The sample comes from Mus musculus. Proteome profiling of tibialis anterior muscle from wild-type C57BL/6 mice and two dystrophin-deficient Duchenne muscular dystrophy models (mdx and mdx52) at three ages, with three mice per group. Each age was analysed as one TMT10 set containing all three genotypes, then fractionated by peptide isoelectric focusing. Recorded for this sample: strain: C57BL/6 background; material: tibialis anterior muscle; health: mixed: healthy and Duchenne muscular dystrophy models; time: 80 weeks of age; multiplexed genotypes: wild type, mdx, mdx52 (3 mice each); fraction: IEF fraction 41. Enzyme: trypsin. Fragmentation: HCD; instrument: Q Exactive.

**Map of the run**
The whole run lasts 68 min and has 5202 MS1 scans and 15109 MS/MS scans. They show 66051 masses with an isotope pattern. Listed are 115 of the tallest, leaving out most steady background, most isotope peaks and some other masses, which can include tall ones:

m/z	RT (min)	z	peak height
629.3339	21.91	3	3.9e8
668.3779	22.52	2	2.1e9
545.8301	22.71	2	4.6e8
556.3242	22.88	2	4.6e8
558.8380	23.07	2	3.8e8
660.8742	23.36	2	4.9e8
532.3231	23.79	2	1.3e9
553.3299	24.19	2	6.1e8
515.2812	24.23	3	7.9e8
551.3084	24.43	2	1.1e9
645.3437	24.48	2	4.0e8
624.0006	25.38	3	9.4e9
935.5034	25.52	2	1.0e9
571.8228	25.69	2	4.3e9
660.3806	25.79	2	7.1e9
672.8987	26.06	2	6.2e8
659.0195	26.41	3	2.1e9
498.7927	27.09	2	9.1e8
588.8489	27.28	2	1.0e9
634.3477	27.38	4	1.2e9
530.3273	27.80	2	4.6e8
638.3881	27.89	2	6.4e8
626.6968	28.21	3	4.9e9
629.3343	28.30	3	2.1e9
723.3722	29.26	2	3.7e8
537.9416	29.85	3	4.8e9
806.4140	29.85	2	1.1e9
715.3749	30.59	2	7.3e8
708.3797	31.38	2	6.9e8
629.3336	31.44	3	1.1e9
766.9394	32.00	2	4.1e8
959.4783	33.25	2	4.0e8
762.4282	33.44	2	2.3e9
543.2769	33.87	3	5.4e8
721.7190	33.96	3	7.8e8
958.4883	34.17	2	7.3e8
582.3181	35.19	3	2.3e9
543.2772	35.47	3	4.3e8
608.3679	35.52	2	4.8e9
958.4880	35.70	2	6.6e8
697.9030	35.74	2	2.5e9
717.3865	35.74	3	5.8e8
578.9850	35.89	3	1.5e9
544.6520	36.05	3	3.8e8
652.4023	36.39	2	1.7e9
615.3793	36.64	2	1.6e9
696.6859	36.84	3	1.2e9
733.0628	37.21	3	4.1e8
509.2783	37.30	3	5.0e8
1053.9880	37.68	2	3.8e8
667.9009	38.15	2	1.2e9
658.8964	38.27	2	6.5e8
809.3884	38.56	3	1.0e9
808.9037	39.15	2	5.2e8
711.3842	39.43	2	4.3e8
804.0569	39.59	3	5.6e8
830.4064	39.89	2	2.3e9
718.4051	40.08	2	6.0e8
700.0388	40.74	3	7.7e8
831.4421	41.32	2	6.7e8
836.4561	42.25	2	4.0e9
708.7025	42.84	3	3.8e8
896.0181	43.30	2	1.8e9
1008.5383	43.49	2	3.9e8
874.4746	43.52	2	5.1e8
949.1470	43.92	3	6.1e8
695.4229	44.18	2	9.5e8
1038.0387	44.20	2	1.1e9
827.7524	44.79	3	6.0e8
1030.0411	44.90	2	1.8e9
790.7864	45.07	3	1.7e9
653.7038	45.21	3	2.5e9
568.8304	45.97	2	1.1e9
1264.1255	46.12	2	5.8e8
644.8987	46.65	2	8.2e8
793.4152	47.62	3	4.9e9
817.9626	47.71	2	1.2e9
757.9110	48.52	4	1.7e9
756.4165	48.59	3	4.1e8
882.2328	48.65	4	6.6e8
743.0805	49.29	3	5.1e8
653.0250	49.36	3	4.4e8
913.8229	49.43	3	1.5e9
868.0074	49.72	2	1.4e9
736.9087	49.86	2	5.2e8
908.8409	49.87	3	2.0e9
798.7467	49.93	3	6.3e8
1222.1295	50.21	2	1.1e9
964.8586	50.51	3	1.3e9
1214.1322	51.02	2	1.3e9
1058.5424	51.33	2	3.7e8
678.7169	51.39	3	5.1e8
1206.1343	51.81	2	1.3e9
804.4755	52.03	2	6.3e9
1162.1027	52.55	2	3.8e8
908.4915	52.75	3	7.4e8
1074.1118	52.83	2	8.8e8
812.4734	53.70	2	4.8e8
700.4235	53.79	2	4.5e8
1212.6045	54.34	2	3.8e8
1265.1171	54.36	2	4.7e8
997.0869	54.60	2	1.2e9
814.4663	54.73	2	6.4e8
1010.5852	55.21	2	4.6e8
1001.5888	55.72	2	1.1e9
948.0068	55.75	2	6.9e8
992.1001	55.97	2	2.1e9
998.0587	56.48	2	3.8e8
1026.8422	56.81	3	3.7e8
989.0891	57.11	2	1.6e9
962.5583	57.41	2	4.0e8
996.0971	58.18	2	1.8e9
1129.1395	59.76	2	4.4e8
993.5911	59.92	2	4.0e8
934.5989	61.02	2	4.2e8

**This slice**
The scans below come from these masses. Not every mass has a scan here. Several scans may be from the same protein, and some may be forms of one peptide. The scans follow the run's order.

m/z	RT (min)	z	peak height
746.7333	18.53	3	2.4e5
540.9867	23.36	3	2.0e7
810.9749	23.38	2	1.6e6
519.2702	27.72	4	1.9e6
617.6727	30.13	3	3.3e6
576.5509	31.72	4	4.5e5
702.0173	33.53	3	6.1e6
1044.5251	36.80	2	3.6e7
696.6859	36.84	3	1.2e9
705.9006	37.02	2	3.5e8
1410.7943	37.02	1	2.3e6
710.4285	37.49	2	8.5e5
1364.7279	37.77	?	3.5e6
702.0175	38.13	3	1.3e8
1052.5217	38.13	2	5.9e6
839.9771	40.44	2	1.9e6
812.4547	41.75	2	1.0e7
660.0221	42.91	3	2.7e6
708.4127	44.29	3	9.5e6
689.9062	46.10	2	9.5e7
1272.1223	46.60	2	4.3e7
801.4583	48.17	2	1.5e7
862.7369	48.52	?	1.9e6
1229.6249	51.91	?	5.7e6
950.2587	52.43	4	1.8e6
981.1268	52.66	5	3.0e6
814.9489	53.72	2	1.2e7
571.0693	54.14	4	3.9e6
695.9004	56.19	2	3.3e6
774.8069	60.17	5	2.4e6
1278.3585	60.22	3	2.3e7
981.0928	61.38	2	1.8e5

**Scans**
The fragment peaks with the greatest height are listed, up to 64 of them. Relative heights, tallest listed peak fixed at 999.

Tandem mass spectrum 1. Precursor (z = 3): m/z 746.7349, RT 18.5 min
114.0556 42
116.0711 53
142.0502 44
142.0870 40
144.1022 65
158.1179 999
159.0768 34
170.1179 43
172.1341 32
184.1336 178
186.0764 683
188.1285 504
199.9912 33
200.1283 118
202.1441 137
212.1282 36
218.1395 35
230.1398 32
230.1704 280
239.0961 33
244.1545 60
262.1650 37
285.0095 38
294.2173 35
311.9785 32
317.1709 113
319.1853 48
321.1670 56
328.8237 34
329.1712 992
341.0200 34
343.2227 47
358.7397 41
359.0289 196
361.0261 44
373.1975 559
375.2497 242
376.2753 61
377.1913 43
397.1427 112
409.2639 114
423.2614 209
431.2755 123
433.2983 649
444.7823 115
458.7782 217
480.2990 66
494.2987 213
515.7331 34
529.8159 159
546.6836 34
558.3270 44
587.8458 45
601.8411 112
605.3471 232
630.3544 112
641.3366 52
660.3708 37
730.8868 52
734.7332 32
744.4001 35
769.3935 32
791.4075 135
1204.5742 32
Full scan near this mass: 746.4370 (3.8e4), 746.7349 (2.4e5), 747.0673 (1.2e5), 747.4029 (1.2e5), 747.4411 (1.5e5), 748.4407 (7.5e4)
What each peak is: 376.28 is y_1+, 433.30 is y_2+, 605.35 is y_4+, 791.41 is y_6+, 294.22 is b_1++, 358.74 is b_2++, 423.26 is b_3++, 458.78 is b_4++, 494.30 is b_5++, 529.82 is b_6++, 558.33 is b_7++, 601.84 is b_8++, 630.35 is b_9++, 744.40 is b_12-NH3++, 230.17 is intact tag
Candidate peptides:
#1 [+229.1629]-K[+229.1629]EEAAAGSGSTGEGDGK[+229.1629]	99%

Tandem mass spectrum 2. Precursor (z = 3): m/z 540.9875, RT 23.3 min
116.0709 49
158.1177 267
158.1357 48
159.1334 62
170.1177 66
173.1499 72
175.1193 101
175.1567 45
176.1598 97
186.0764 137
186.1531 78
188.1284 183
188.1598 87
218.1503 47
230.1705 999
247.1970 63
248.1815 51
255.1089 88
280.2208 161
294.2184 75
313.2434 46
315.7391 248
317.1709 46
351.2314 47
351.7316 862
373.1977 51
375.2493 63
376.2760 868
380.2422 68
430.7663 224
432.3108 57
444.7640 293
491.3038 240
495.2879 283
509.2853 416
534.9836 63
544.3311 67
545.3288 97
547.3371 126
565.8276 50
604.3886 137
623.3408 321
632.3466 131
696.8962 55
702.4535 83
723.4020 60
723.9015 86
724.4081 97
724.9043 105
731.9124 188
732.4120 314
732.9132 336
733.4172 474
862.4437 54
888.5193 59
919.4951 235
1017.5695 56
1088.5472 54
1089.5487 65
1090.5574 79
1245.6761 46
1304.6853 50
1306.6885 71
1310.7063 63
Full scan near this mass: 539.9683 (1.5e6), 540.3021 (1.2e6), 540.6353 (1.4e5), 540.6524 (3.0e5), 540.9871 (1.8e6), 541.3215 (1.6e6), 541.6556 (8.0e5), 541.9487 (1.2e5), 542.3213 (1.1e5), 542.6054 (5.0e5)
What each peak is: 376.28 is y_1+, 491.30 is y_2+, 604.39 is y_3+, 919.50 is y_6+, 294.22 is b_1++, 702.45 is b_2+, 351.73 is b_2++, 380.24 is b_3++, 888.52 is b_4+, 444.76 is b_4++, 1017.57 is b_5+, 509.29 is b_5++, 565.83 is b_6++, 1245.68 is b_7+, 623.34 is b_7++, 534.98 is precursor-H2O+++, 230.17 is intact tag
Candidate peptides:
#1 [+229.1629]-K[+229.1629]DGEEIDK[+229.1629]	99%

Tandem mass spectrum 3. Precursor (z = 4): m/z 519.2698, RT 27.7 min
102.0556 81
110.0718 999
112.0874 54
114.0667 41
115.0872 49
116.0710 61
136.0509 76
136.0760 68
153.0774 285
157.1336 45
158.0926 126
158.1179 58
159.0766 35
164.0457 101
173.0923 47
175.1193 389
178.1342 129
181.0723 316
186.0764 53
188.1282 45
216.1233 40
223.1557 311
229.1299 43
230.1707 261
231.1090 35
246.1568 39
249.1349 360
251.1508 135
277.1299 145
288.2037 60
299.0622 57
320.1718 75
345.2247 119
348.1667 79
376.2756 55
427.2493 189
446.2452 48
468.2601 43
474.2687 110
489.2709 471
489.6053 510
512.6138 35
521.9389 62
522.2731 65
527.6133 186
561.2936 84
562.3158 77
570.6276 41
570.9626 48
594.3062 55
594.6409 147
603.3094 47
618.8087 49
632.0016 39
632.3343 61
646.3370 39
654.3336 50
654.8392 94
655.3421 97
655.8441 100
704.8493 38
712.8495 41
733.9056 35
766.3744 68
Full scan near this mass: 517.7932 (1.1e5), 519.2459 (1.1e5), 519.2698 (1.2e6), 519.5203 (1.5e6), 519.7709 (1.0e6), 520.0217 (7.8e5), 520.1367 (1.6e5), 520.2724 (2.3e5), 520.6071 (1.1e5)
What each peak is: nothing assigned
Candidate peptides: no confident match

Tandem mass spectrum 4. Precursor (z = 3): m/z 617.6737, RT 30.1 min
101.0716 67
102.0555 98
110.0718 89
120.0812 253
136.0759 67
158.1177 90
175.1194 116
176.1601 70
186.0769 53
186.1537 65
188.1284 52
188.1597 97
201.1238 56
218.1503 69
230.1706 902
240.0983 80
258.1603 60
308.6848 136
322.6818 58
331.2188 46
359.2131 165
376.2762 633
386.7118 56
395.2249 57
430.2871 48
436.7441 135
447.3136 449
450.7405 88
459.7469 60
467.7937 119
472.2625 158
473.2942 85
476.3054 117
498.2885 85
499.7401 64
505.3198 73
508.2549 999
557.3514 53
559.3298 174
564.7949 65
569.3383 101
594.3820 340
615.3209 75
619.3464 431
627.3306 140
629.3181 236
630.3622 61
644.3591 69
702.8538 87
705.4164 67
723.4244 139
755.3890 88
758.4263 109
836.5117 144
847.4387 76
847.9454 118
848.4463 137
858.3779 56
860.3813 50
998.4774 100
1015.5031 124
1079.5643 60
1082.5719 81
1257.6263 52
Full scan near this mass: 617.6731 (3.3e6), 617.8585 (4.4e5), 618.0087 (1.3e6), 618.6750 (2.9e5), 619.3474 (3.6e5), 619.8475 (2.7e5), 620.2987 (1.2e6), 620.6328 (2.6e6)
What each peak is: 376.28 is y_1+, 447.31 is y_2+, 594.38 is y_3+, 723.42 is y_4+, 836.51 is y_5+, 359.21 is b_1+, 258.16 is b_2++, 644.36 is b_3+, 322.68 is b_3++, 386.71 is b_4++, 450.74 is b_5++, 1015.50 is b_6+, 508.25 is b_6++, 564.79 is b_7++, 1257.63 is b_8+, 629.32 is b_8++, 702.85 is b_9++, 430.29 is y_2-NH3+, 705.42 is y_4-H2O+, 498.29 is b_2-NH3+, 627.33 is b_3-NH3+, 755.39 is b_4-NH3+, 998.48 is b_6-NH3+, 499.74 is b_6-NH3++, 331.22 is a_1+, 101.07 is immonium Q, 102.06 is immonium E, 120.08 is immonium F, 230.17 is intact tag
Candidate peptides:
#1 [+229.1629]-EREQQDLEFAK[+229.1629]	99%

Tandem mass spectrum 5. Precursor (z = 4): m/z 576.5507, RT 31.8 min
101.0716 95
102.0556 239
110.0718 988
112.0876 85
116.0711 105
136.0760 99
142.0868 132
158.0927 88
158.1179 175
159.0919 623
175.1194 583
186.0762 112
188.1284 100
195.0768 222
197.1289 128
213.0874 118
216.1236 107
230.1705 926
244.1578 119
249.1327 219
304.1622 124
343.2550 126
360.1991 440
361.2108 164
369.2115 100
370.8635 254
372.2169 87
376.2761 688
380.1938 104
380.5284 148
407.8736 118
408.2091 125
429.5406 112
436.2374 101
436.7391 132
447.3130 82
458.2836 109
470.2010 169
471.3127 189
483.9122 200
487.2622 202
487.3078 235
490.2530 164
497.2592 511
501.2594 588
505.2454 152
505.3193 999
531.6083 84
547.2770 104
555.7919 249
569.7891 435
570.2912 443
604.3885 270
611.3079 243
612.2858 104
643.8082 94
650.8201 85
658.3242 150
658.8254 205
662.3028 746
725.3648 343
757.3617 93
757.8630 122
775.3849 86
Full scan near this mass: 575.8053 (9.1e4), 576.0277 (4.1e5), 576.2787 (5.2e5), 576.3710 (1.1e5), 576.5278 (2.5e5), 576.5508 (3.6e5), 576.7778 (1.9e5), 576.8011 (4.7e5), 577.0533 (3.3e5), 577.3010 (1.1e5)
What each peak is: 376.28 is y_1+, 505.32 is y_2+, 604.39 is y_3+, 372.22 is b_3++, 436.74 is b_4++, 501.26 is b_5++, 569.79 is b_6++, 380.19 is b_6+++, 757.36 is b_9++, 505.25 is b_9+++, 487.31 is y_2-H2O+, 244.16 is y_2-H2O++, 102.06 is immonium E, 110.07 is immonium H, 112.09 is immonium R-NH3, 159.09 is immonium W, 230.17 is intact tag, 570.29 is b_6++ M+1, 757.86 is b_9++ M+1
Candidate peptides:
#1 [+229.1629]-RK[+100.0160]EEEHM[+15.9949]IDWVEK[+229.1629]	75%

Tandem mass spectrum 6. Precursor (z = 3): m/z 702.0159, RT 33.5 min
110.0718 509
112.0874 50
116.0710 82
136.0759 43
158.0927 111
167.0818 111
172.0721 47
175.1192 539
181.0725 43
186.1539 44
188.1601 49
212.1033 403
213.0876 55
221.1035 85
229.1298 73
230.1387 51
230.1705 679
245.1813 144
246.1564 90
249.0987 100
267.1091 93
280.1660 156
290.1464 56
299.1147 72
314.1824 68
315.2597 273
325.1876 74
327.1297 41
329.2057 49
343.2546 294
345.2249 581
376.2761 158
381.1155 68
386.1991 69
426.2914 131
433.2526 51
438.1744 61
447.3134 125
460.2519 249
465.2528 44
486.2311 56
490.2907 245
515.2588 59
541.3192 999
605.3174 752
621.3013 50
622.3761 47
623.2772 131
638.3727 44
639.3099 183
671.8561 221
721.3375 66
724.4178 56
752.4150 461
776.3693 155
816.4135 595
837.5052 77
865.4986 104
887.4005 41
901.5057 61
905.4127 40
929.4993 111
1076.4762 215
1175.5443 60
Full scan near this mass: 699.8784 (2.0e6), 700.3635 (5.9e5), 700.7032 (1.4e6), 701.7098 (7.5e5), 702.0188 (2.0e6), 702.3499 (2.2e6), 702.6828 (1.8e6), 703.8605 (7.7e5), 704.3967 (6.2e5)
What each peak is: nothing assigned
Candidate peptides: none found

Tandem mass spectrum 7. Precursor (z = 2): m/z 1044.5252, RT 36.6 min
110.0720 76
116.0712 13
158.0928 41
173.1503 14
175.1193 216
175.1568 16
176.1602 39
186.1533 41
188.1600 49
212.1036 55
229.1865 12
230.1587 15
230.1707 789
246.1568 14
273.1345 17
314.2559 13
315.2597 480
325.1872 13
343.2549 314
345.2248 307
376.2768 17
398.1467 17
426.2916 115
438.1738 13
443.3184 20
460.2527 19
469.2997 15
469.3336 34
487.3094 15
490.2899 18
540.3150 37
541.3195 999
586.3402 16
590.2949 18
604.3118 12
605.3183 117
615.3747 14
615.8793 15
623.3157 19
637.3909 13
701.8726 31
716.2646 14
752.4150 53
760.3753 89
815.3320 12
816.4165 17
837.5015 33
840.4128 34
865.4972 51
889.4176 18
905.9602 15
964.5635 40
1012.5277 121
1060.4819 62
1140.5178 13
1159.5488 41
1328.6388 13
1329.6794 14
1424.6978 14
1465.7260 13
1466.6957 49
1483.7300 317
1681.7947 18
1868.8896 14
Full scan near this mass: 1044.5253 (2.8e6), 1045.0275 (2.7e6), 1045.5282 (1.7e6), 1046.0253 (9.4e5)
What each peak is: 175.12 is y_1+, 246.16 is y_2+, 345.22 is y_3+, 460.25 is y_4+, 623.32 is y_5+, 760.38 is y_6+, 889.42 is y_7+, 1060.48 is y_9+, 1159.55 is y_10+, 1483.73 is y_13+, 343.25 is b_1+, 490.29 is b_2+, 605.32 is b_3+, 816.42 is b_5+, 1465.73 is b_11+, 158.09 is y_1-NH3+, 1466.70 is y_13-NH3+, 1681.79 is y_15-CH4SO+, 426.29 is b_2-CH4SO+, 541.32 is b_3-CH4SO+, 752.42 is b_5-CH4SO+, 865.50 is b_6-CH4SO+, 964.56 is b_7-CH4SO+, 315.26 is a_1+, 1012.53 is precursor-CH4SO++, 212.10 is internal PN, 325.19 is internal PNI, 438.17 is internal GNEH, 110.07 is immonium H, 230.17 is intact tag
Candidate peptides:
#1 [+229.1629]-IM[+15.9949]DPNIVGNEHYDVAR	99%

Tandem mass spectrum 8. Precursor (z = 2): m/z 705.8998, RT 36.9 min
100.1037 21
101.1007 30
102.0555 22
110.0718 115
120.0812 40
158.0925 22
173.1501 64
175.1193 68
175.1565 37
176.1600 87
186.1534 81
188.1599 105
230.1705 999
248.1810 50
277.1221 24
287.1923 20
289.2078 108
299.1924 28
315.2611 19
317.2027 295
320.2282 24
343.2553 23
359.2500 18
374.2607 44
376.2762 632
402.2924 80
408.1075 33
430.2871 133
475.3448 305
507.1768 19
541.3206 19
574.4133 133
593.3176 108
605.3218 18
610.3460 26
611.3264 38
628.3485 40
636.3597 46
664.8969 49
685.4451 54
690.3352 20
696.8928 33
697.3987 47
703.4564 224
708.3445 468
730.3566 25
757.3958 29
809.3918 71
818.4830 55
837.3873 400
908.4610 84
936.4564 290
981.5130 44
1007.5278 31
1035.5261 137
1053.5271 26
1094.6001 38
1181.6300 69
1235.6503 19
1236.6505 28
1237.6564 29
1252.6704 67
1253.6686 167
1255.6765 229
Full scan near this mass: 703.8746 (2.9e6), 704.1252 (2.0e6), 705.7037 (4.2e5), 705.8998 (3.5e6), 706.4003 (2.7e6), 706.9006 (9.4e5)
What each peak is: 376.28 is y_1+, 475.34 is y_2+, 574.41 is y_3+, 703.46 is y_4+, 818.48 is y_5+, 981.51 is y_6+, 1094.60 is y_7+, 317.20 is b_1+, 430.29 is b_2+, 593.32 is b_3+, 708.34 is b_4+, 837.39 is b_5+, 936.46 is b_6+, 1035.53 is b_7+, 359.25 is y_1-NH3+, 685.45 is y_4-H2O+, 690.34 is b_4-H2O+, 289.21 is a_1+, 402.29 is a_2+, 809.39 is a_5+, 908.46 is a_6+, 1007.53 is a_7+, 696.89 is precursor-H2O++, 277.12 is internal LM[+31.9898], 408.11 is internal M[+31.9898]DE, 507.18 is internal M[+31.9898]DEV, 102.06 is immonium E, 230.17 is intact tag, 697.40 is precursor-H2O++ M+1
Candidate peptides:
#1 [+229.1629]-SLM[+31.9898]DEVVK[+229.1629]	90%

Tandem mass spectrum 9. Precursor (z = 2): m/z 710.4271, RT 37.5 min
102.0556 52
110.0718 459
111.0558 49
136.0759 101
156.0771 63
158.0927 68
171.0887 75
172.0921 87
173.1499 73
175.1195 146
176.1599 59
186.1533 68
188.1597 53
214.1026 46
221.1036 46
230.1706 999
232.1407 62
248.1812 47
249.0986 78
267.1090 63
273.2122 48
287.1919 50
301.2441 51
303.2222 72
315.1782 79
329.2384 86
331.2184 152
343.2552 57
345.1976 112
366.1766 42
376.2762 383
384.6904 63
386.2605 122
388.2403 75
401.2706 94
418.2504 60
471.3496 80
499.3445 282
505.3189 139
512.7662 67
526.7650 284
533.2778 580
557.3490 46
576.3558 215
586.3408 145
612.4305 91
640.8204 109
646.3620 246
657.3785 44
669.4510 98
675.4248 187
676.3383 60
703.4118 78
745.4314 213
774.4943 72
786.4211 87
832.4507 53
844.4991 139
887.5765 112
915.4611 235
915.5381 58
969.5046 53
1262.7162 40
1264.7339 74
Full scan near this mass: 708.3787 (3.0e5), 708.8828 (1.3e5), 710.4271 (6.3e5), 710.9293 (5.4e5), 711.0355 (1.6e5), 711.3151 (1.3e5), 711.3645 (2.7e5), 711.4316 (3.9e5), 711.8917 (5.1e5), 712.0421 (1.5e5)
What each peak is: 376.28 is y_1+, 505.32 is y_2+, 576.36 is y_3+, 675.42 is y_4+, 774.49 is y_5+, 887.58 is y_6+, 331.22 is b_1+, 418.25 is b_2+, 533.28 is b_3+, 646.36 is b_4+, 745.43 is b_5+, 844.50 is b_6+, 915.54 is b_7+, 303.22 is a_1+, 102.06 is immonium E, 230.17 is intact tag
Candidate peptides:
#1 [+229.1629]-TSDLVVAEK[+229.1629]	99%

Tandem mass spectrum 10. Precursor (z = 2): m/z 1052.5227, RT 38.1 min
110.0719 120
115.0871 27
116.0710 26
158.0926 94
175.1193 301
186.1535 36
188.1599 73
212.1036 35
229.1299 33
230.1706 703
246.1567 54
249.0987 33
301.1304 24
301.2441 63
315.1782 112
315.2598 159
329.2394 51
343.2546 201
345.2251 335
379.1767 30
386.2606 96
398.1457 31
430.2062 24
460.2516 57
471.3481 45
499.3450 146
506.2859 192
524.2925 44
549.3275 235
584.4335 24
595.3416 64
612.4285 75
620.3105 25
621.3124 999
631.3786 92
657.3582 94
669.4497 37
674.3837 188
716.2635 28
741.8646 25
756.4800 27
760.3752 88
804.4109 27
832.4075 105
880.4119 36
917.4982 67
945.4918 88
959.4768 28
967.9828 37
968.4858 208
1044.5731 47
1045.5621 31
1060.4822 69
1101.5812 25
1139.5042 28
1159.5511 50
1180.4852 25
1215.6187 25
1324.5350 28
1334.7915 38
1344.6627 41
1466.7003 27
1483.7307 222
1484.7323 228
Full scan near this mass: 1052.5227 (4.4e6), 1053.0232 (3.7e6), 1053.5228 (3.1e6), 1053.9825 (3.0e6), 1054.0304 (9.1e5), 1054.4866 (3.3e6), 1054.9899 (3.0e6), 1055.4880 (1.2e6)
Against scan 7, this peptide measures about 15.99 Da heavier. The peaks in common include scan 7's y_1+, y_2+, y_3+, y_4+, y_6+, y_9+, y_10+ and y_13+. Shifted by that mass: scan 7's b_2+ to 506.29, b_3+ to 621.31, b_5+ to 832.41.
What each peak is: 175.12 is y_1+, 246.16 is y_2+, 345.23 is y_3+, 460.25 is y_4+, 760.38 is y_6+, 1060.48 is y_9+, 1159.55 is y_10+, 1483.73 is y_13+, 343.25 is b_1+, 506.29 is b_2+, 621.31 is b_3+, 832.41 is b_5+, 945.49 is b_6+, 1101.58 is b_8+, 1215.62 is b_9+, 1344.66 is b_10+, 880.41 is b_13++, 158.09 is y_1-NH3+, 229.13 is y_2-NH3+, 1466.70 is y_13-NH3+, 315.26 is a_1+, 804.41 is a_5+, 917.50 is a_6+, 212.10 is internal PN, 301.13 is internal HY, 110.07 is immonium H, 230.17 is intact tag, 1484.73 is y_13+ M+1
Candidate peptides:
#1 [+229.1629]-IM[+31.9898]DPNIVGNEHYDVAR	90%

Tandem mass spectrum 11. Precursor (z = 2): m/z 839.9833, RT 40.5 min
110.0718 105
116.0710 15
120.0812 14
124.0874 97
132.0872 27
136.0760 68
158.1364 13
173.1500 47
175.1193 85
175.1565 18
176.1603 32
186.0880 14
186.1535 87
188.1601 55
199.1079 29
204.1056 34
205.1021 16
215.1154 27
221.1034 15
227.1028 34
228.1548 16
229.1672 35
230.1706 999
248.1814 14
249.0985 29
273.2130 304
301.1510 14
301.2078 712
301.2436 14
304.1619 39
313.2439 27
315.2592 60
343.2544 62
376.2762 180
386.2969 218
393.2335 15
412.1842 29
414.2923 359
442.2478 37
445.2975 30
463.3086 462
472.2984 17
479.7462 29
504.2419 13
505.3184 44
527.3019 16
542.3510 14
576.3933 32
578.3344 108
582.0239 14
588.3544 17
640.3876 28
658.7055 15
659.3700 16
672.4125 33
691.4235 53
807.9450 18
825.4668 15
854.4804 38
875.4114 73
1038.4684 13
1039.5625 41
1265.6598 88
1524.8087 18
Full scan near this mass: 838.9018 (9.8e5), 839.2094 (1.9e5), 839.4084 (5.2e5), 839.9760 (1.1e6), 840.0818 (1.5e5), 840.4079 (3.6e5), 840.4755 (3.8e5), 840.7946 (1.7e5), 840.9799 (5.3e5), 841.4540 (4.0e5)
What each peak is: 376.28 is y_1+, 463.31 is y_2+, 578.33 is y_3+, 691.42 is y_4+, 854.48 is y_5+, 1039.56 is y_7+, 1265.66 is y_9+, 301.21 is b_1+, 414.29 is b_2+, 640.39 is b_4+, 825.47 is b_6+, 445.30 is y_2-H2O+, 273.21 is a_1+, 386.30 is a_2+, 186.09 is internal GQ, 199.11 is internal PE-CO, 227.10 is internal PE, 412.18 is internal PEGQ, 136.08 is immonium Y, 230.17 is intact tag
Candidate peptides:
#1 [+229.1629]-AIPEGQYIDSK[+229.1629]	90%

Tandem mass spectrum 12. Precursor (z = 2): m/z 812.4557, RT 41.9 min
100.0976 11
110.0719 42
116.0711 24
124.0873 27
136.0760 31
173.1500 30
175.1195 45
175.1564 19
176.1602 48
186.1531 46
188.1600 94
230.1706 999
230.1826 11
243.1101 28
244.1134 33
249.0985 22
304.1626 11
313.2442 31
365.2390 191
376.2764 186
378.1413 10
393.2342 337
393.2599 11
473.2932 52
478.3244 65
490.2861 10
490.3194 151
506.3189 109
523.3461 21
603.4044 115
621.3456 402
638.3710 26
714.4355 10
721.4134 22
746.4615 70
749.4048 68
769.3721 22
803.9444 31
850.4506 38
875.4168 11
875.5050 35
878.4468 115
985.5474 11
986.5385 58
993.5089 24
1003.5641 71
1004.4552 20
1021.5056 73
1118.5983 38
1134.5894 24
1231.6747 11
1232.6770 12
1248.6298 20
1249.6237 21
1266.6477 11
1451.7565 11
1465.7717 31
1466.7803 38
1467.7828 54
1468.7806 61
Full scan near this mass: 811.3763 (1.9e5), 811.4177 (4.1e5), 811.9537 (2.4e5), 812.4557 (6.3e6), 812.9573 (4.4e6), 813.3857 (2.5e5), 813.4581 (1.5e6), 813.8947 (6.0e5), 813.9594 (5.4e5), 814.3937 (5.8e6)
What each peak is: 376.28 is y_1+, 490.32 is y_2+, 603.40 is y_3+, 746.46 is y_4+, 875.51 is y_5+, 1003.56 is y_6+, 1118.60 is y_7+, 1231.67 is y_8+, 393.23 is b_1+, 506.32 is b_2+, 621.35 is b_3+, 749.40 is b_4+, 878.45 is b_5+, 1021.51 is b_6+, 1134.59 is b_7+, 1248.63 is b_8+, 473.29 is y_2-NH3+, 985.55 is y_6-H2O+, 986.54 is y_6-NH3+, 365.24 is a_1+, 478.32 is a_2+, 721.41 is a_4+, 850.45 is a_5+, 993.51 is a_6+, 803.94 is precursor-NH3++, 136.08 is immonium Y, 230.17 is intact tag, 1232.68 is y_8+ M+1, 1249.62 is b_8+ M+1
Candidate peptides:
#1 [+229.1629]-YIDQEE[+14.0157]LNK[+229.1629]	90%

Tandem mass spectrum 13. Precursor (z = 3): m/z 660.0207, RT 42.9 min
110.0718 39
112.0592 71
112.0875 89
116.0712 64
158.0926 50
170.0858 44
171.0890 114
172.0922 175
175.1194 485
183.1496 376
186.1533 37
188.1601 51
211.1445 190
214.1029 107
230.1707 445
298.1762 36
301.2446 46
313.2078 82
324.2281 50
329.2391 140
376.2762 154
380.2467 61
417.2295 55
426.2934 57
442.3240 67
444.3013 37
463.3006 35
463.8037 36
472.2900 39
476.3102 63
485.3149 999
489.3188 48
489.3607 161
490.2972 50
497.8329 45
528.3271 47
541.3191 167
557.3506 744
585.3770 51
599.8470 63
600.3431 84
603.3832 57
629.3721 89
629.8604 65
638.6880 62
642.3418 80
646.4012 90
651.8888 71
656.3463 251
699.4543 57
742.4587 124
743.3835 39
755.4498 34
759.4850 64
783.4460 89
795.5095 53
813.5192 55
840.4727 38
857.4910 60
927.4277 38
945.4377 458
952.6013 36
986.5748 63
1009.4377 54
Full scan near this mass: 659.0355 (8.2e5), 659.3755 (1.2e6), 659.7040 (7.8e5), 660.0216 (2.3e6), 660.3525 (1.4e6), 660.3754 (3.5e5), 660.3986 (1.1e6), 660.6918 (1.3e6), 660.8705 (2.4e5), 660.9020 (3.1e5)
What each peak is: 175.12 is y_1+, 444.30 is y_3+, 646.40 is y_5+, 759.49 is y_6+, 380.25 is y_6++, 485.31 is y_8++, 629.86 is y_11++, 1009.44 is b_7+, 158.09 is y_1-NH3+, 313.21 is y_2-H2O+, 426.29 is y_3-H2O+, 528.33 is y_4-NH3+, 629.37 is y_5-NH3+, 742.46 is y_6-NH3+, 952.60 is y_8-NH3+, 476.31 is y_8-H2O++, 541.32 is b_3-CH4SO+, 656.35 is b_4-CH4SO+, 743.38 is b_5-CH4SO+, 945.44 is b_7-CH4SO+, 638.69 is precursor-CH4SO+++, 324.23 is internal PIL, 472.29 is internal TTIR, 112.09 is immonium R-NH3, 230.17 is intact tag
Candidate peptides:
#1 [+229.1629]-M[+15.9949]LDDSSDPILTTIRR	99%

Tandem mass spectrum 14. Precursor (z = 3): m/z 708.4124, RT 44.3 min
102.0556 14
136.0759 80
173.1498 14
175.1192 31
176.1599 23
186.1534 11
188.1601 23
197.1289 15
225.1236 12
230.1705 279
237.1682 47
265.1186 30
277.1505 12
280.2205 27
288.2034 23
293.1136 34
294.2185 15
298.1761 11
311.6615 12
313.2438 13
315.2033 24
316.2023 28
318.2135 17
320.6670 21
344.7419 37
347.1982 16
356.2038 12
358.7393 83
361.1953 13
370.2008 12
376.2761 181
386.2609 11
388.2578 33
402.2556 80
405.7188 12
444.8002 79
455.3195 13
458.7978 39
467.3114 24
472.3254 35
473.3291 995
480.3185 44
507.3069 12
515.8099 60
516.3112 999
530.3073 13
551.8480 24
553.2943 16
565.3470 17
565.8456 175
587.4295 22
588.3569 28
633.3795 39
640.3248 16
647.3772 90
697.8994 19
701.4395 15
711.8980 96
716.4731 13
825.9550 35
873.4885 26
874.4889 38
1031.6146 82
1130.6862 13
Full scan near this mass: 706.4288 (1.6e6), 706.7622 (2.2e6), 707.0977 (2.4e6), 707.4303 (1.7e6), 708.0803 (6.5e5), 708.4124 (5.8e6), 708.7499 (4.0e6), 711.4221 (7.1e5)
What each peak is: 376.28 is y_1+, 473.33 is y_2+, 237.17 is y_2++, 588.36 is y_3+, 701.44 is y_4+, 587.43 is b_1+, 294.22 is b_1++, 716.47 is b_2+, 358.74 is b_2++, 402.26 is b_3++, 458.80 is b_4++, 1031.61 is b_5+, 516.31 is b_5++, 1130.69 is b_6+, 565.85 is b_6++, 647.38 is b_7++, 711.90 is b_8++, 825.96 is b_10++, 874.49 is b_11++, 455.32 is y_2-H2O+, 507.31 is b_5-H2O++, 265.12 is internal YE-CO, 293.11 is internal YE, 102.06 is immonium E, 136.08 is immonium Y, 230.17 is intact tag
Candidate peptides:
#1 [+229.1629]-K[+229.1629]ESLDVYELDPK[+229.1629]	99%

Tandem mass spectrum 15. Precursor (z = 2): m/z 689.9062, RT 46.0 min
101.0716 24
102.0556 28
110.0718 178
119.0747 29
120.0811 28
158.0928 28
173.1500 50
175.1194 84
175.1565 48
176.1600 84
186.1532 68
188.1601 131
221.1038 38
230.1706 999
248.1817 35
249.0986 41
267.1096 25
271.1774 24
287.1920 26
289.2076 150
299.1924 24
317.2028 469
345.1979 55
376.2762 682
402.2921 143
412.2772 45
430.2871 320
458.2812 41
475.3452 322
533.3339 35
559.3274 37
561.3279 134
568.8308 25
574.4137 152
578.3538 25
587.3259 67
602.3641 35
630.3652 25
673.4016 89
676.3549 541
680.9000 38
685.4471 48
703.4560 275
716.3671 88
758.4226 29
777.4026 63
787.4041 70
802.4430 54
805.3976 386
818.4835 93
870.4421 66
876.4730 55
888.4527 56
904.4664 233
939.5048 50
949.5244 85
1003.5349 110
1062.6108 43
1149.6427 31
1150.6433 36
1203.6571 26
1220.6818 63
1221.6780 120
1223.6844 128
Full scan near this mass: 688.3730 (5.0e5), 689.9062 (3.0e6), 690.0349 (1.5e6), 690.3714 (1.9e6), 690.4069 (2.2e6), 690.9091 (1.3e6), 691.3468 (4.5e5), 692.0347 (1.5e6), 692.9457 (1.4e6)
Against scan 8, the neutral mass is about 31.99 Da lighter. Shared peaks include that scan's b_1+, b_2+, y_1+, y_2+, y_3+, y_4+ and y_5+. Moved by the same mass: scan 8's b_3+ to 561.33, b_4+ to 676.35, b_5+ to 805.40, b_6+ to 904.47, b_7+ to 1003.53.
What each peak is: 376.28 is y_1+, 475.35 is y_2+, 574.41 is y_3+, 703.46 is y_4+, 818.48 is y_5+, 949.52 is y_6+, 1062.61 is y_7+, 317.20 is b_1+, 430.29 is b_2+, 561.33 is b_3+, 676.35 is b_4+, 805.40 is b_5+, 904.47 is b_6+, 1003.53 is b_7+, 685.45 is y_4-H2O+, 412.28 is b_2-H2O+, 289.21 is a_1+, 402.29 is a_2+, 533.33 is a_3+, 777.40 is a_5+, 876.47 is a_6+, 680.90 is precursor-H2O++, 102.06 is immonium E, 230.17 is intact tag
Candidate peptides:
#1 [+229.1629]-SLMDEVVK[+229.1629]	99%

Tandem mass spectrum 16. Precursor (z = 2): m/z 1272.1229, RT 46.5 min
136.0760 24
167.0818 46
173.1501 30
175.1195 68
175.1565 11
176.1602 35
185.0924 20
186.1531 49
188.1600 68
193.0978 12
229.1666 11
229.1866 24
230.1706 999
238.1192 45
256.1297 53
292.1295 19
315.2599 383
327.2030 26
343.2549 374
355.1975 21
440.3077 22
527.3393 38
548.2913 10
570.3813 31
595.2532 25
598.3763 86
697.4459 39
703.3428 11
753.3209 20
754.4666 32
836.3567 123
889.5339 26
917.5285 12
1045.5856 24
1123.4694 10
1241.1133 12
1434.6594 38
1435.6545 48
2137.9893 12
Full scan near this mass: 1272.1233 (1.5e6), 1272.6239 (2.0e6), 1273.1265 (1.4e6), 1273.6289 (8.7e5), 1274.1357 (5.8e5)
What each peak is: 175.12 is y_1+, 595.25 is y_4+, 753.32 is y_6+, 343.25 is b_1+, 440.31 is b_2+, 527.34 is b_3+, 598.38 is b_4+, 697.45 is b_5+, 754.47 is b_6+, 917.53 is b_7+, 1045.59 is b_8+, 836.36 is y_7-CH4SO+, 1123.47 is y_10-CH4SO+, 1434.66 is y_13-CH4SO+, 315.26 is a_1+, 570.38 is a_4+, 889.53 is a_7+, 238.12 is internal PSA-H2O, 256.13 is internal PSA, 355.20 is internal PSAV, 136.08 is immonium Y, 230.17 is intact tag, 1435.65 is y_13-CH4SO+ M+1
Candidate peptides:
#1 [+229.1629]-IPSAVGYQPTLATDM[+15.9949]GTM[+31.9898]QER	75%
#2 [+229.1629]-IPSAVGYQP[+15.9949]TLATDMGTM[+31.9898]QER	10%

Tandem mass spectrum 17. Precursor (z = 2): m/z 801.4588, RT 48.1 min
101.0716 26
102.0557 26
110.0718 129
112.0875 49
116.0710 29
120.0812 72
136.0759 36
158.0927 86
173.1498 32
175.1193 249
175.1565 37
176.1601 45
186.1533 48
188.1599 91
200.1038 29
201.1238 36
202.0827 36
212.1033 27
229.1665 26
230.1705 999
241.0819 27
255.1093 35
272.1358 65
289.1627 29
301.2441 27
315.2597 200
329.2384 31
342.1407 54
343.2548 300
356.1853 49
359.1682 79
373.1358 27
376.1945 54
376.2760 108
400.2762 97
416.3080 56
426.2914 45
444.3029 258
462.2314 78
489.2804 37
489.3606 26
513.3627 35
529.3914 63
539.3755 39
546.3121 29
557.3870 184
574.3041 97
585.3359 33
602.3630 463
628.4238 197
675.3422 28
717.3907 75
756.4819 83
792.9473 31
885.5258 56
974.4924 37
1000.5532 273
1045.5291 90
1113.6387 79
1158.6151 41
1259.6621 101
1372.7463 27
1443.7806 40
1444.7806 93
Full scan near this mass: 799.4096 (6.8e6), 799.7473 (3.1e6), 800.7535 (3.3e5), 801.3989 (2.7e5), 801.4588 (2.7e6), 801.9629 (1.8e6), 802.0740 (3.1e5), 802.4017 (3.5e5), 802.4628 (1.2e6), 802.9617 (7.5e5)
What each peak is: 175.12 is y_1+, 289.16 is y_2+, 376.19 is y_3+, 489.28 is y_4+, 602.36 is y_5+, 717.39 is y_6+, 974.49 is y_8+, 1045.53 is y_9+, 1158.62 is y_10+, 1259.66 is y_11+, 343.25 is b_1+, 444.30 is b_2+, 557.39 is b_3+, 628.42 is b_4+, 756.48 is b_5+, 885.53 is b_6+, 1000.55 is b_7+, 1113.64 is b_8+, 158.09 is y_1-NH3+, 272.14 is y_2-NH3+, 359.17 is y_3-NH3+, 585.34 is y_5-NH3+, 426.29 is b_2-H2O+, 539.38 is b_3-H2O+, 315.26 is a_1+, 416.31 is a_2+, 529.39 is a_3+, 792.95 is precursor-NH3++, 200.10 is internal AQ, 201.12 is internal IS, 202.08 is internal SN, 373.14 is internal QED, 101.07 is immonium Q, 102.06 is immonium E, 112.09 is immonium R-NH3, 230.17 is intact tag
Candidate peptides:
#1 [+229.1629]-LTLAQEDLISNR	99%

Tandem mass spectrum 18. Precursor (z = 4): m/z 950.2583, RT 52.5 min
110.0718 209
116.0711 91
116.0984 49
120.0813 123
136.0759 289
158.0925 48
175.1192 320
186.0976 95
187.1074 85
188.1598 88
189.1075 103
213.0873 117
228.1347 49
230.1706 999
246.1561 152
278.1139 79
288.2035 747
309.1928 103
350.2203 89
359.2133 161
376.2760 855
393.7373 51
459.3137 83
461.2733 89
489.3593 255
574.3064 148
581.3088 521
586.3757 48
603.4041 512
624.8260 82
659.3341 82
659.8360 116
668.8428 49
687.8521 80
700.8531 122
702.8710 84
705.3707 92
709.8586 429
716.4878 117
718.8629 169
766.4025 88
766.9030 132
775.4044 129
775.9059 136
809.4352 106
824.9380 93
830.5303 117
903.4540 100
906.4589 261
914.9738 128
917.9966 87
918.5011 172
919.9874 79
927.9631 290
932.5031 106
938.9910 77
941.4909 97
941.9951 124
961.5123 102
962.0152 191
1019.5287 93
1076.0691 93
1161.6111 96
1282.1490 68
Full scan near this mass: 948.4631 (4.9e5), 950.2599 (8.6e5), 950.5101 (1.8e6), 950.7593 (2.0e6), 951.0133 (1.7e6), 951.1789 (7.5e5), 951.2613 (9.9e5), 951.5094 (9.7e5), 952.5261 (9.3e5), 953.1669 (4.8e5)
What each peak is: 376.28 is y_1+, 489.36 is y_2+, 603.40 is y_3+, 716.49 is y_4+, 830.53 is y_5+, 961.51 is y_15++, 350.22 is b_4++, 393.74 is b_5++, 1161.61 is b_8+, 581.31 is b_8++, 624.83 is b_9++, 718.86 is b_11++, 775.40 is b_12++, 824.94 is b_13++, 938.99 is b_15++, 586.38 is y_3-NH3+, 932.50 is b_6-NH3+, 659.33 is b_10-H2O++, 709.86 is b_11-H2O++, 766.40 is b_12-H2O++, 213.09 is internal PD, 228.13 is internal NI, 278.11 is internal YN, 136.08 is immonium Y, 230.17 is intact tag, 659.84 is b_10-H2O++ M+1, 766.90 is b_12-H2O++ M+1, 775.91 is b_12++ M+1, 962.02 is y_15++ M+1
Candidate peptides:
#1 [+229.1629]-IRAESYPDSSTLVIDVAERDDSGVYNINLK[+229.1629]	90%

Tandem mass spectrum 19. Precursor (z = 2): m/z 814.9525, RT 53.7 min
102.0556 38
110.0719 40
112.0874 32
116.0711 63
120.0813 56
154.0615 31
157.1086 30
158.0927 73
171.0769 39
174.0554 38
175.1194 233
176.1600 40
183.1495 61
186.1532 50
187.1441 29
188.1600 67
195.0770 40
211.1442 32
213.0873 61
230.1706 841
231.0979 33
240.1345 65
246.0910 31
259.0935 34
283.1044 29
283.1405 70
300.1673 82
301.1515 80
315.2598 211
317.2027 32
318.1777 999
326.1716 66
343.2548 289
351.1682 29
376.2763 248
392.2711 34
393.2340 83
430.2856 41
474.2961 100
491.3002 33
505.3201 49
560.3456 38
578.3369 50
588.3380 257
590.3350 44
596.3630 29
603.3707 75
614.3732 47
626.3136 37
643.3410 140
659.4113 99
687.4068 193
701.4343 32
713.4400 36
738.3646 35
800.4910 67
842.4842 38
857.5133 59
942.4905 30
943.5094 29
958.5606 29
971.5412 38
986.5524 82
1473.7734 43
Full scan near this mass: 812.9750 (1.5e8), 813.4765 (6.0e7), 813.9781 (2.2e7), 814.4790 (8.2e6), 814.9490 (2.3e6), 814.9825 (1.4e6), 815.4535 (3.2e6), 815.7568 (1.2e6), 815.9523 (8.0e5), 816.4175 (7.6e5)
What each peak is: 175.12 is y_1+, 318.18 is y_2+, 643.34 is y_5+, 942.49 is y_8+, 343.25 is b_1+, 474.30 is b_2+, 588.34 is b_3+, 687.41 is b_4+, 800.49 is b_5+, 857.51 is b_6+, 986.55 is b_7+, 157.11 is y_1-H2O+, 158.09 is y_1-NH3+, 300.17 is y_2-H2O+, 301.15 is y_2-NH3+, 626.31 is y_5-NH3+, 315.26 is a_1+, 560.35 is a_3+, 659.41 is a_4+, 958.56 is a_7+, 183.15 is internal PI-CO, 211.14 is internal PI, 231.10 is internal DE[+14.0157]-CO, 246.09 is internal MN, 259.09 is internal DE[+14.0157], 326.17 is internal PID, 102.06 is immonium E, 112.09 is immonium R-NH3, 230.17 is intact tag
Candidate peptides:
#1 [+229.1629]-IMNVIGEPIDE[+14.0157]R	90%

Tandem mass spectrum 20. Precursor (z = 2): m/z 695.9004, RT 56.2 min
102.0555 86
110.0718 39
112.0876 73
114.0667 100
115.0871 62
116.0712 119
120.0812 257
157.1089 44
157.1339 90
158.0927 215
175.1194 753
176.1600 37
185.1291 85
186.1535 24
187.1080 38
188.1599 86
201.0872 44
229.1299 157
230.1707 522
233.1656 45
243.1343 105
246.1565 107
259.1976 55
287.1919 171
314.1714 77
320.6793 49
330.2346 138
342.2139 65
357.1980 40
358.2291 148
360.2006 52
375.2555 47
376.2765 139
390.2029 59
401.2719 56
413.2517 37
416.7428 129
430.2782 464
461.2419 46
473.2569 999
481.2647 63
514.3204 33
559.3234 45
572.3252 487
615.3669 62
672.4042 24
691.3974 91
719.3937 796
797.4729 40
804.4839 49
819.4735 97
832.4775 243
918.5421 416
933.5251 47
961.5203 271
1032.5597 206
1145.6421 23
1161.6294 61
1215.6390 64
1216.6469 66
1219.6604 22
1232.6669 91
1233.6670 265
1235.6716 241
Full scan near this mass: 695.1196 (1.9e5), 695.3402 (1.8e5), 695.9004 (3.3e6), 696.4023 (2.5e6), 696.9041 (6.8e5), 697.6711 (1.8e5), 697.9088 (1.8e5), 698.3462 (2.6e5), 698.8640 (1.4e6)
What each peak is: 175.12 is y_1+, 246.16 is y_2+, 430.28 is y_4+, 559.32 is y_5+, 672.40 is y_6+, 819.47 is y_7+, 918.54 is y_8+, 287.19 is b_1+, 358.23 is b_2+, 473.26 is b_3+, 572.33 is b_4+, 719.39 is b_5+, 832.48 is b_6+, 961.52 is b_7+, 1032.56 is b_8+, 1145.64 is b_9+, 157.11 is y_1-H2O+, 158.09 is y_1-NH3+, 229.13 is y_2-NH3+, 342.21 is y_3-NH3+, 413.25 is y_4-NH3+, 259.20 is a_1+, 330.23 is a_2+, 691.40 is a_5+, 804.48 is a_6+, 933.53 is a_7+, 157.13 is internal AL-CO, 185.13 is internal AL, 201.09 is internal EA, 243.13 is internal LE, 314.17 is internal LEA, 390.20 is internal FLE, 461.24 is internal FLEA, 102.06 is immonium E, 112.09 is immonium R-NH3, 120.08 is immonium F, 230.17 is intact tag
Candidate peptides:
#1 [+229.1629]-GADVFLEALAR	99%

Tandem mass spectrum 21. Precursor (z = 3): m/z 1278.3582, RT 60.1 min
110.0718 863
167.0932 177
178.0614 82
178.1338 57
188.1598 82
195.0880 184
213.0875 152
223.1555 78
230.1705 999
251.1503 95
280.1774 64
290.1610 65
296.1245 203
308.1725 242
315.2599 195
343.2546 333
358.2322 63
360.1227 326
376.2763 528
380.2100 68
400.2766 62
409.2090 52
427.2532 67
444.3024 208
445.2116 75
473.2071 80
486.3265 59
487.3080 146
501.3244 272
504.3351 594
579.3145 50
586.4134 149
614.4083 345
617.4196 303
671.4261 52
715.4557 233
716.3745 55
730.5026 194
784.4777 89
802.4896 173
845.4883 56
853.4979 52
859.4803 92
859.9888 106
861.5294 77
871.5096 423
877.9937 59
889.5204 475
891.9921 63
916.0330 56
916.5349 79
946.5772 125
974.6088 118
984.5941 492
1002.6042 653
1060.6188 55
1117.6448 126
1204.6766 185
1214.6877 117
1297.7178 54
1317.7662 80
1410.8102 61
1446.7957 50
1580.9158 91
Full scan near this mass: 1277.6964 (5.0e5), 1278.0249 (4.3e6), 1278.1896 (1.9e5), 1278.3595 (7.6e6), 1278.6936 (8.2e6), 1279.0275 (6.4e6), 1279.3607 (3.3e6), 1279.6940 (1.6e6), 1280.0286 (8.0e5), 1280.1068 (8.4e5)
What each peak is: 376.28 is y_1+, 504.34 is y_2+, 617.42 is y_3+, 730.50 is y_4+, 946.58 is y_6+, 1060.62 is y_7+, 1117.64 is y_8+, 1204.68 is y_9+, 1317.77 is y_10+, 1446.80 is y_11+, 343.25 is b_1+, 444.30 is b_2+, 501.32 is b_3+, 614.41 is b_4+, 715.46 is b_5+, 802.49 is b_6+, 889.52 is b_7+, 1002.60 is b_8+, 1214.69 is b_10+, 486.33 is y_2-H2O+, 487.31 is y_2-NH3+, 784.48 is b_6-H2O+, 871.51 is b_7-H2O+, 984.59 is b_8-H2O+, 1297.72 is b_11-CH4SO+, 1410.81 is b_12-CH4SO+, 1580.92 is b_14-CH4SO+, 315.26 is a_1+, 586.41 is a_4+, 861.53 is a_7+, 974.61 is a_8+, 167.09 is internal GH-CO, 195.09 is internal GH, 213.09 is internal PD, 223.16 is internal HL-CO, 251.15 is internal HL, 308.17 is internal LGH, 360.12 is internal PDM[+15.9949], 473.21 is internal IPDM[+15.9949], 110.07 is immonium H, 230.17 is intact tag
Candidate peptides:
#1 [+229.1629]-LTGLTSSIPDM[+15.9949]ILGHLFSQEELSGNSELIQK[+229.1629] as its M+1 isotope	95%

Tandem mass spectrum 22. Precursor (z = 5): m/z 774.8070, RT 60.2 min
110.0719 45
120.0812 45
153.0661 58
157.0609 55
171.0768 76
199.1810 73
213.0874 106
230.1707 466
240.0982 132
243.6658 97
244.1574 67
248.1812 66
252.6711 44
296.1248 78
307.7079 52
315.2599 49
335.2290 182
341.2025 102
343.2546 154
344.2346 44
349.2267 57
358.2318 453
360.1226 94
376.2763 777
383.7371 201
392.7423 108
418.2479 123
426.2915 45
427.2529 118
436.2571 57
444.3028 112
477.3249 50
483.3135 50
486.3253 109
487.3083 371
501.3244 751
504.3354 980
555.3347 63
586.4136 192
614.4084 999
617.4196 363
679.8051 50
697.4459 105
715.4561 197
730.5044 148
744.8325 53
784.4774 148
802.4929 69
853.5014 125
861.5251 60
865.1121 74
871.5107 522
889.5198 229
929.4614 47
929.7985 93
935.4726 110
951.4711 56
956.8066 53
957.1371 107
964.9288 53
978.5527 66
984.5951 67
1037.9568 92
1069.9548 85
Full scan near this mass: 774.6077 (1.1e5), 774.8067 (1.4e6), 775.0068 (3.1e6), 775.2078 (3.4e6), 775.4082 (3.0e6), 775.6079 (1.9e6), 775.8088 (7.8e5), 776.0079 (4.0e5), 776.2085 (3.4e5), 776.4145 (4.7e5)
What each peak is: 376.28 is y_1+, 504.34 is y_2+, 252.67 is y_2++, 617.42 is y_3+, 730.50 is y_4+, 956.81 is y_23+++, 343.25 is b_1+, 444.30 is b_2+, 501.32 is b_3+, 614.41 is b_4+, 715.46 is b_5+, 802.49 is b_6+, 889.52 is b_7+, 486.33 is y_2-H2O+, 487.31 is y_2-NH3+, 244.16 is y_2-NH3++, 426.29 is b_2-H2O+, 483.31 is b_3-H2O+, 697.45 is b_5-H2O+, 784.48 is b_6-H2O+, 871.51 is b_7-H2O+, 984.60 is b_8-H2O+, 315.26 is a_1+, 586.41 is a_4+, 861.53 is a_7+, 213.09 is internal PD, 360.12 is internal PDM[+15.9949], 110.07 is immonium H, 120.08 is immonium F, 230.17 is intact tag, 957.14 is y_23+++ M+1
Candidate peptides:
#1 [+229.1629]-LTGLTSSIPDM[+15.9949]ILGHLFSQEELSGNSELIQK[+229.1629] + a calcium ion in place of two protons (+37.947 Da) (site open)	35%

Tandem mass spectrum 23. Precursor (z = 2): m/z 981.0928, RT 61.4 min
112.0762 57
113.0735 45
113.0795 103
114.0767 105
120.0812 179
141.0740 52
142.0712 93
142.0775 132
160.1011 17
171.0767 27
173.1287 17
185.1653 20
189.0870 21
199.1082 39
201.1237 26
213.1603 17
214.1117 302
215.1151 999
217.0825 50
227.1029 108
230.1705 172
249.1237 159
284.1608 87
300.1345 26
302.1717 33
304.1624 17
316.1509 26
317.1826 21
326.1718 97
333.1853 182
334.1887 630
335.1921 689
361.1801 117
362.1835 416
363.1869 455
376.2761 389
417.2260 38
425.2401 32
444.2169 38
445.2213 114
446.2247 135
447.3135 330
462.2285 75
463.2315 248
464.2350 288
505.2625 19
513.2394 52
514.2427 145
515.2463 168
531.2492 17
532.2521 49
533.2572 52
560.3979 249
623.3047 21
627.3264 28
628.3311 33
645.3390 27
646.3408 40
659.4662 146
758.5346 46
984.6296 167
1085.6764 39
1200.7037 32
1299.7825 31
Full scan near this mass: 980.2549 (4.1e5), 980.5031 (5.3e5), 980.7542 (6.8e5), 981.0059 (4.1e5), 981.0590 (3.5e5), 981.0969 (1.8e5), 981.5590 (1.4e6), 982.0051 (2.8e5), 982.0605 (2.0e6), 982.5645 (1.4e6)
What each peak is: nothing assigned
Candidate peptides: no reliable match

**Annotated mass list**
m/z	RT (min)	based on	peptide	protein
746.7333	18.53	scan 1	[+229.1629]-K[+229.1629]EEAAAGSGSTGEGDGK[+229.1629]	Psmd3
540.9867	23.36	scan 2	[+229.1629]-K[+229.1629]DGEEIDK[+229.1629]	Mybpc1
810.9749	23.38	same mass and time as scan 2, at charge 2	[+229.1629]-K[+229.1629]DGEEIDK[+229.1629]	Mybpc1
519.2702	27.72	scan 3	unknown	-
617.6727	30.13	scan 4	[+229.1629]-EREQQDLEFAK[+229.1629]	Psmd3
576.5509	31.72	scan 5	[+229.1629]-RK[+100.0160]EEEHM[+15.9949]IDWVEK[+229.1629] (uncertain)	Atp5pb, if the peptide is right
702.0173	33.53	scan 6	unknown	-
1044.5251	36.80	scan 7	[+229.1629]-IM[+15.9949]DPNIVGNEHYDVAR	Atp5f1b
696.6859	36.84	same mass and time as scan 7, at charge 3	[+229.1629]-IM[+15.9949]DPNIVGNEHYDVAR	Atp5f1b
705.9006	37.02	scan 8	[+229.1629]-SLM[+31.9898]DEVVK[+229.1629]	Pgk1
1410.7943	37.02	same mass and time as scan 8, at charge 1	[+229.1629]-SLM[+31.9898]DEVVK[+229.1629]	Pgk1
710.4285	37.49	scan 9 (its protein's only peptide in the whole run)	[+229.1629]-TSDLVVAEK[+229.1629]	Alpk2 (rests on one peptide)
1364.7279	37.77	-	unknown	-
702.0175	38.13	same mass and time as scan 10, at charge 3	[+229.1629]-IM[+31.9898]DPNIVGNEHYDVAR	Atp5f1b
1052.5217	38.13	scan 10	[+229.1629]-IM[+31.9898]DPNIVGNEHYDVAR	Atp5f1b
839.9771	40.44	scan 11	[+229.1629]-AIPEGQYIDSK[+229.1629]	Myh2
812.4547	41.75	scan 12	[+229.1629]-YIDQEE[+14.0157]LNK[+229.1629]	Hsp90ab1 (or a close relative)
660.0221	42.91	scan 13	[+229.1629]-M[+15.9949]LDDSSDPILTTIRR	Gys1
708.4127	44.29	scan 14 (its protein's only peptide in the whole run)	[+229.1629]-K[+229.1629]ESLDVYELDPK[+229.1629]	Asah1 (rests on one peptide)
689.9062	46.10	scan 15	[+229.1629]-SLMDEVVK[+229.1629]	Pgk1
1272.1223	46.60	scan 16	[+229.1629]-IPSAVGYQPTLATDM[+15.9949]GTM[+31.9898]QER (site uncertain)	Atp5f1b
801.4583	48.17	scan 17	[+229.1629]-LTLAQEDLISNR	Eea1
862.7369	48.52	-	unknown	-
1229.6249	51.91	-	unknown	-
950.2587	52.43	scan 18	[+229.1629]-IRAESYPDSSTLVIDVAERDDSGVYNINLK[+229.1629]	Mybpc1
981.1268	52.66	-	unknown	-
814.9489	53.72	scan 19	[+229.1629]-IMNVIGEPIDE[+14.0157]R	Atp5f1b
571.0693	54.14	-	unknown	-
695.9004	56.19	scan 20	[+229.1629]-GADVFLEALAR	Gys1
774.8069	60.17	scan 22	[+229.1629]-LTGLTSSIPDM[+15.9949]ILGHLFSQEELSGNSELIQK[+229.1629], carrying a calcium ion in place of two protons (+37.947 Da) at an undetermined site (only a guess)	Ndrg2, if the peptide is right
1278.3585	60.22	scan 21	[+229.1629]-LTGLTSSIPDM[+15.9949]ILGHLFSQEELSGNSELIQK[+229.1629] as its M+1 isotope	Ndrg2
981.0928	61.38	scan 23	unknown	-

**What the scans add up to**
- Scans 1 and 4: 2 peptides of 26S proteasome non-ATPase regulatory subunit 3 (Psmd3, P14685). These scans cover residues 36-52 and 509-519 of its 530 residues.
- Scans 2 and 18: 2 peptides of Myosin-binding protein C, slow-type (Mybpc1, Q6P6L5). These scans cover residues 574-603 and 858-865 of its 1124 residues.
- Scans 7, 10, 16 and 19: 3 peptides of ATP synthase F(1) complex catalytic subunit beta, mitochondrial (Atp5f1b, P56480). These scans cover residues 144-155, 325-345 and 407-422 of its 529 residues.
- Scans 13 and 20: 2 peptides of Glycogen [starch] synthase, muscle (Gys1, Q9Z1E4). These scans cover residues 338-348 and 448-462 of its 738 residues.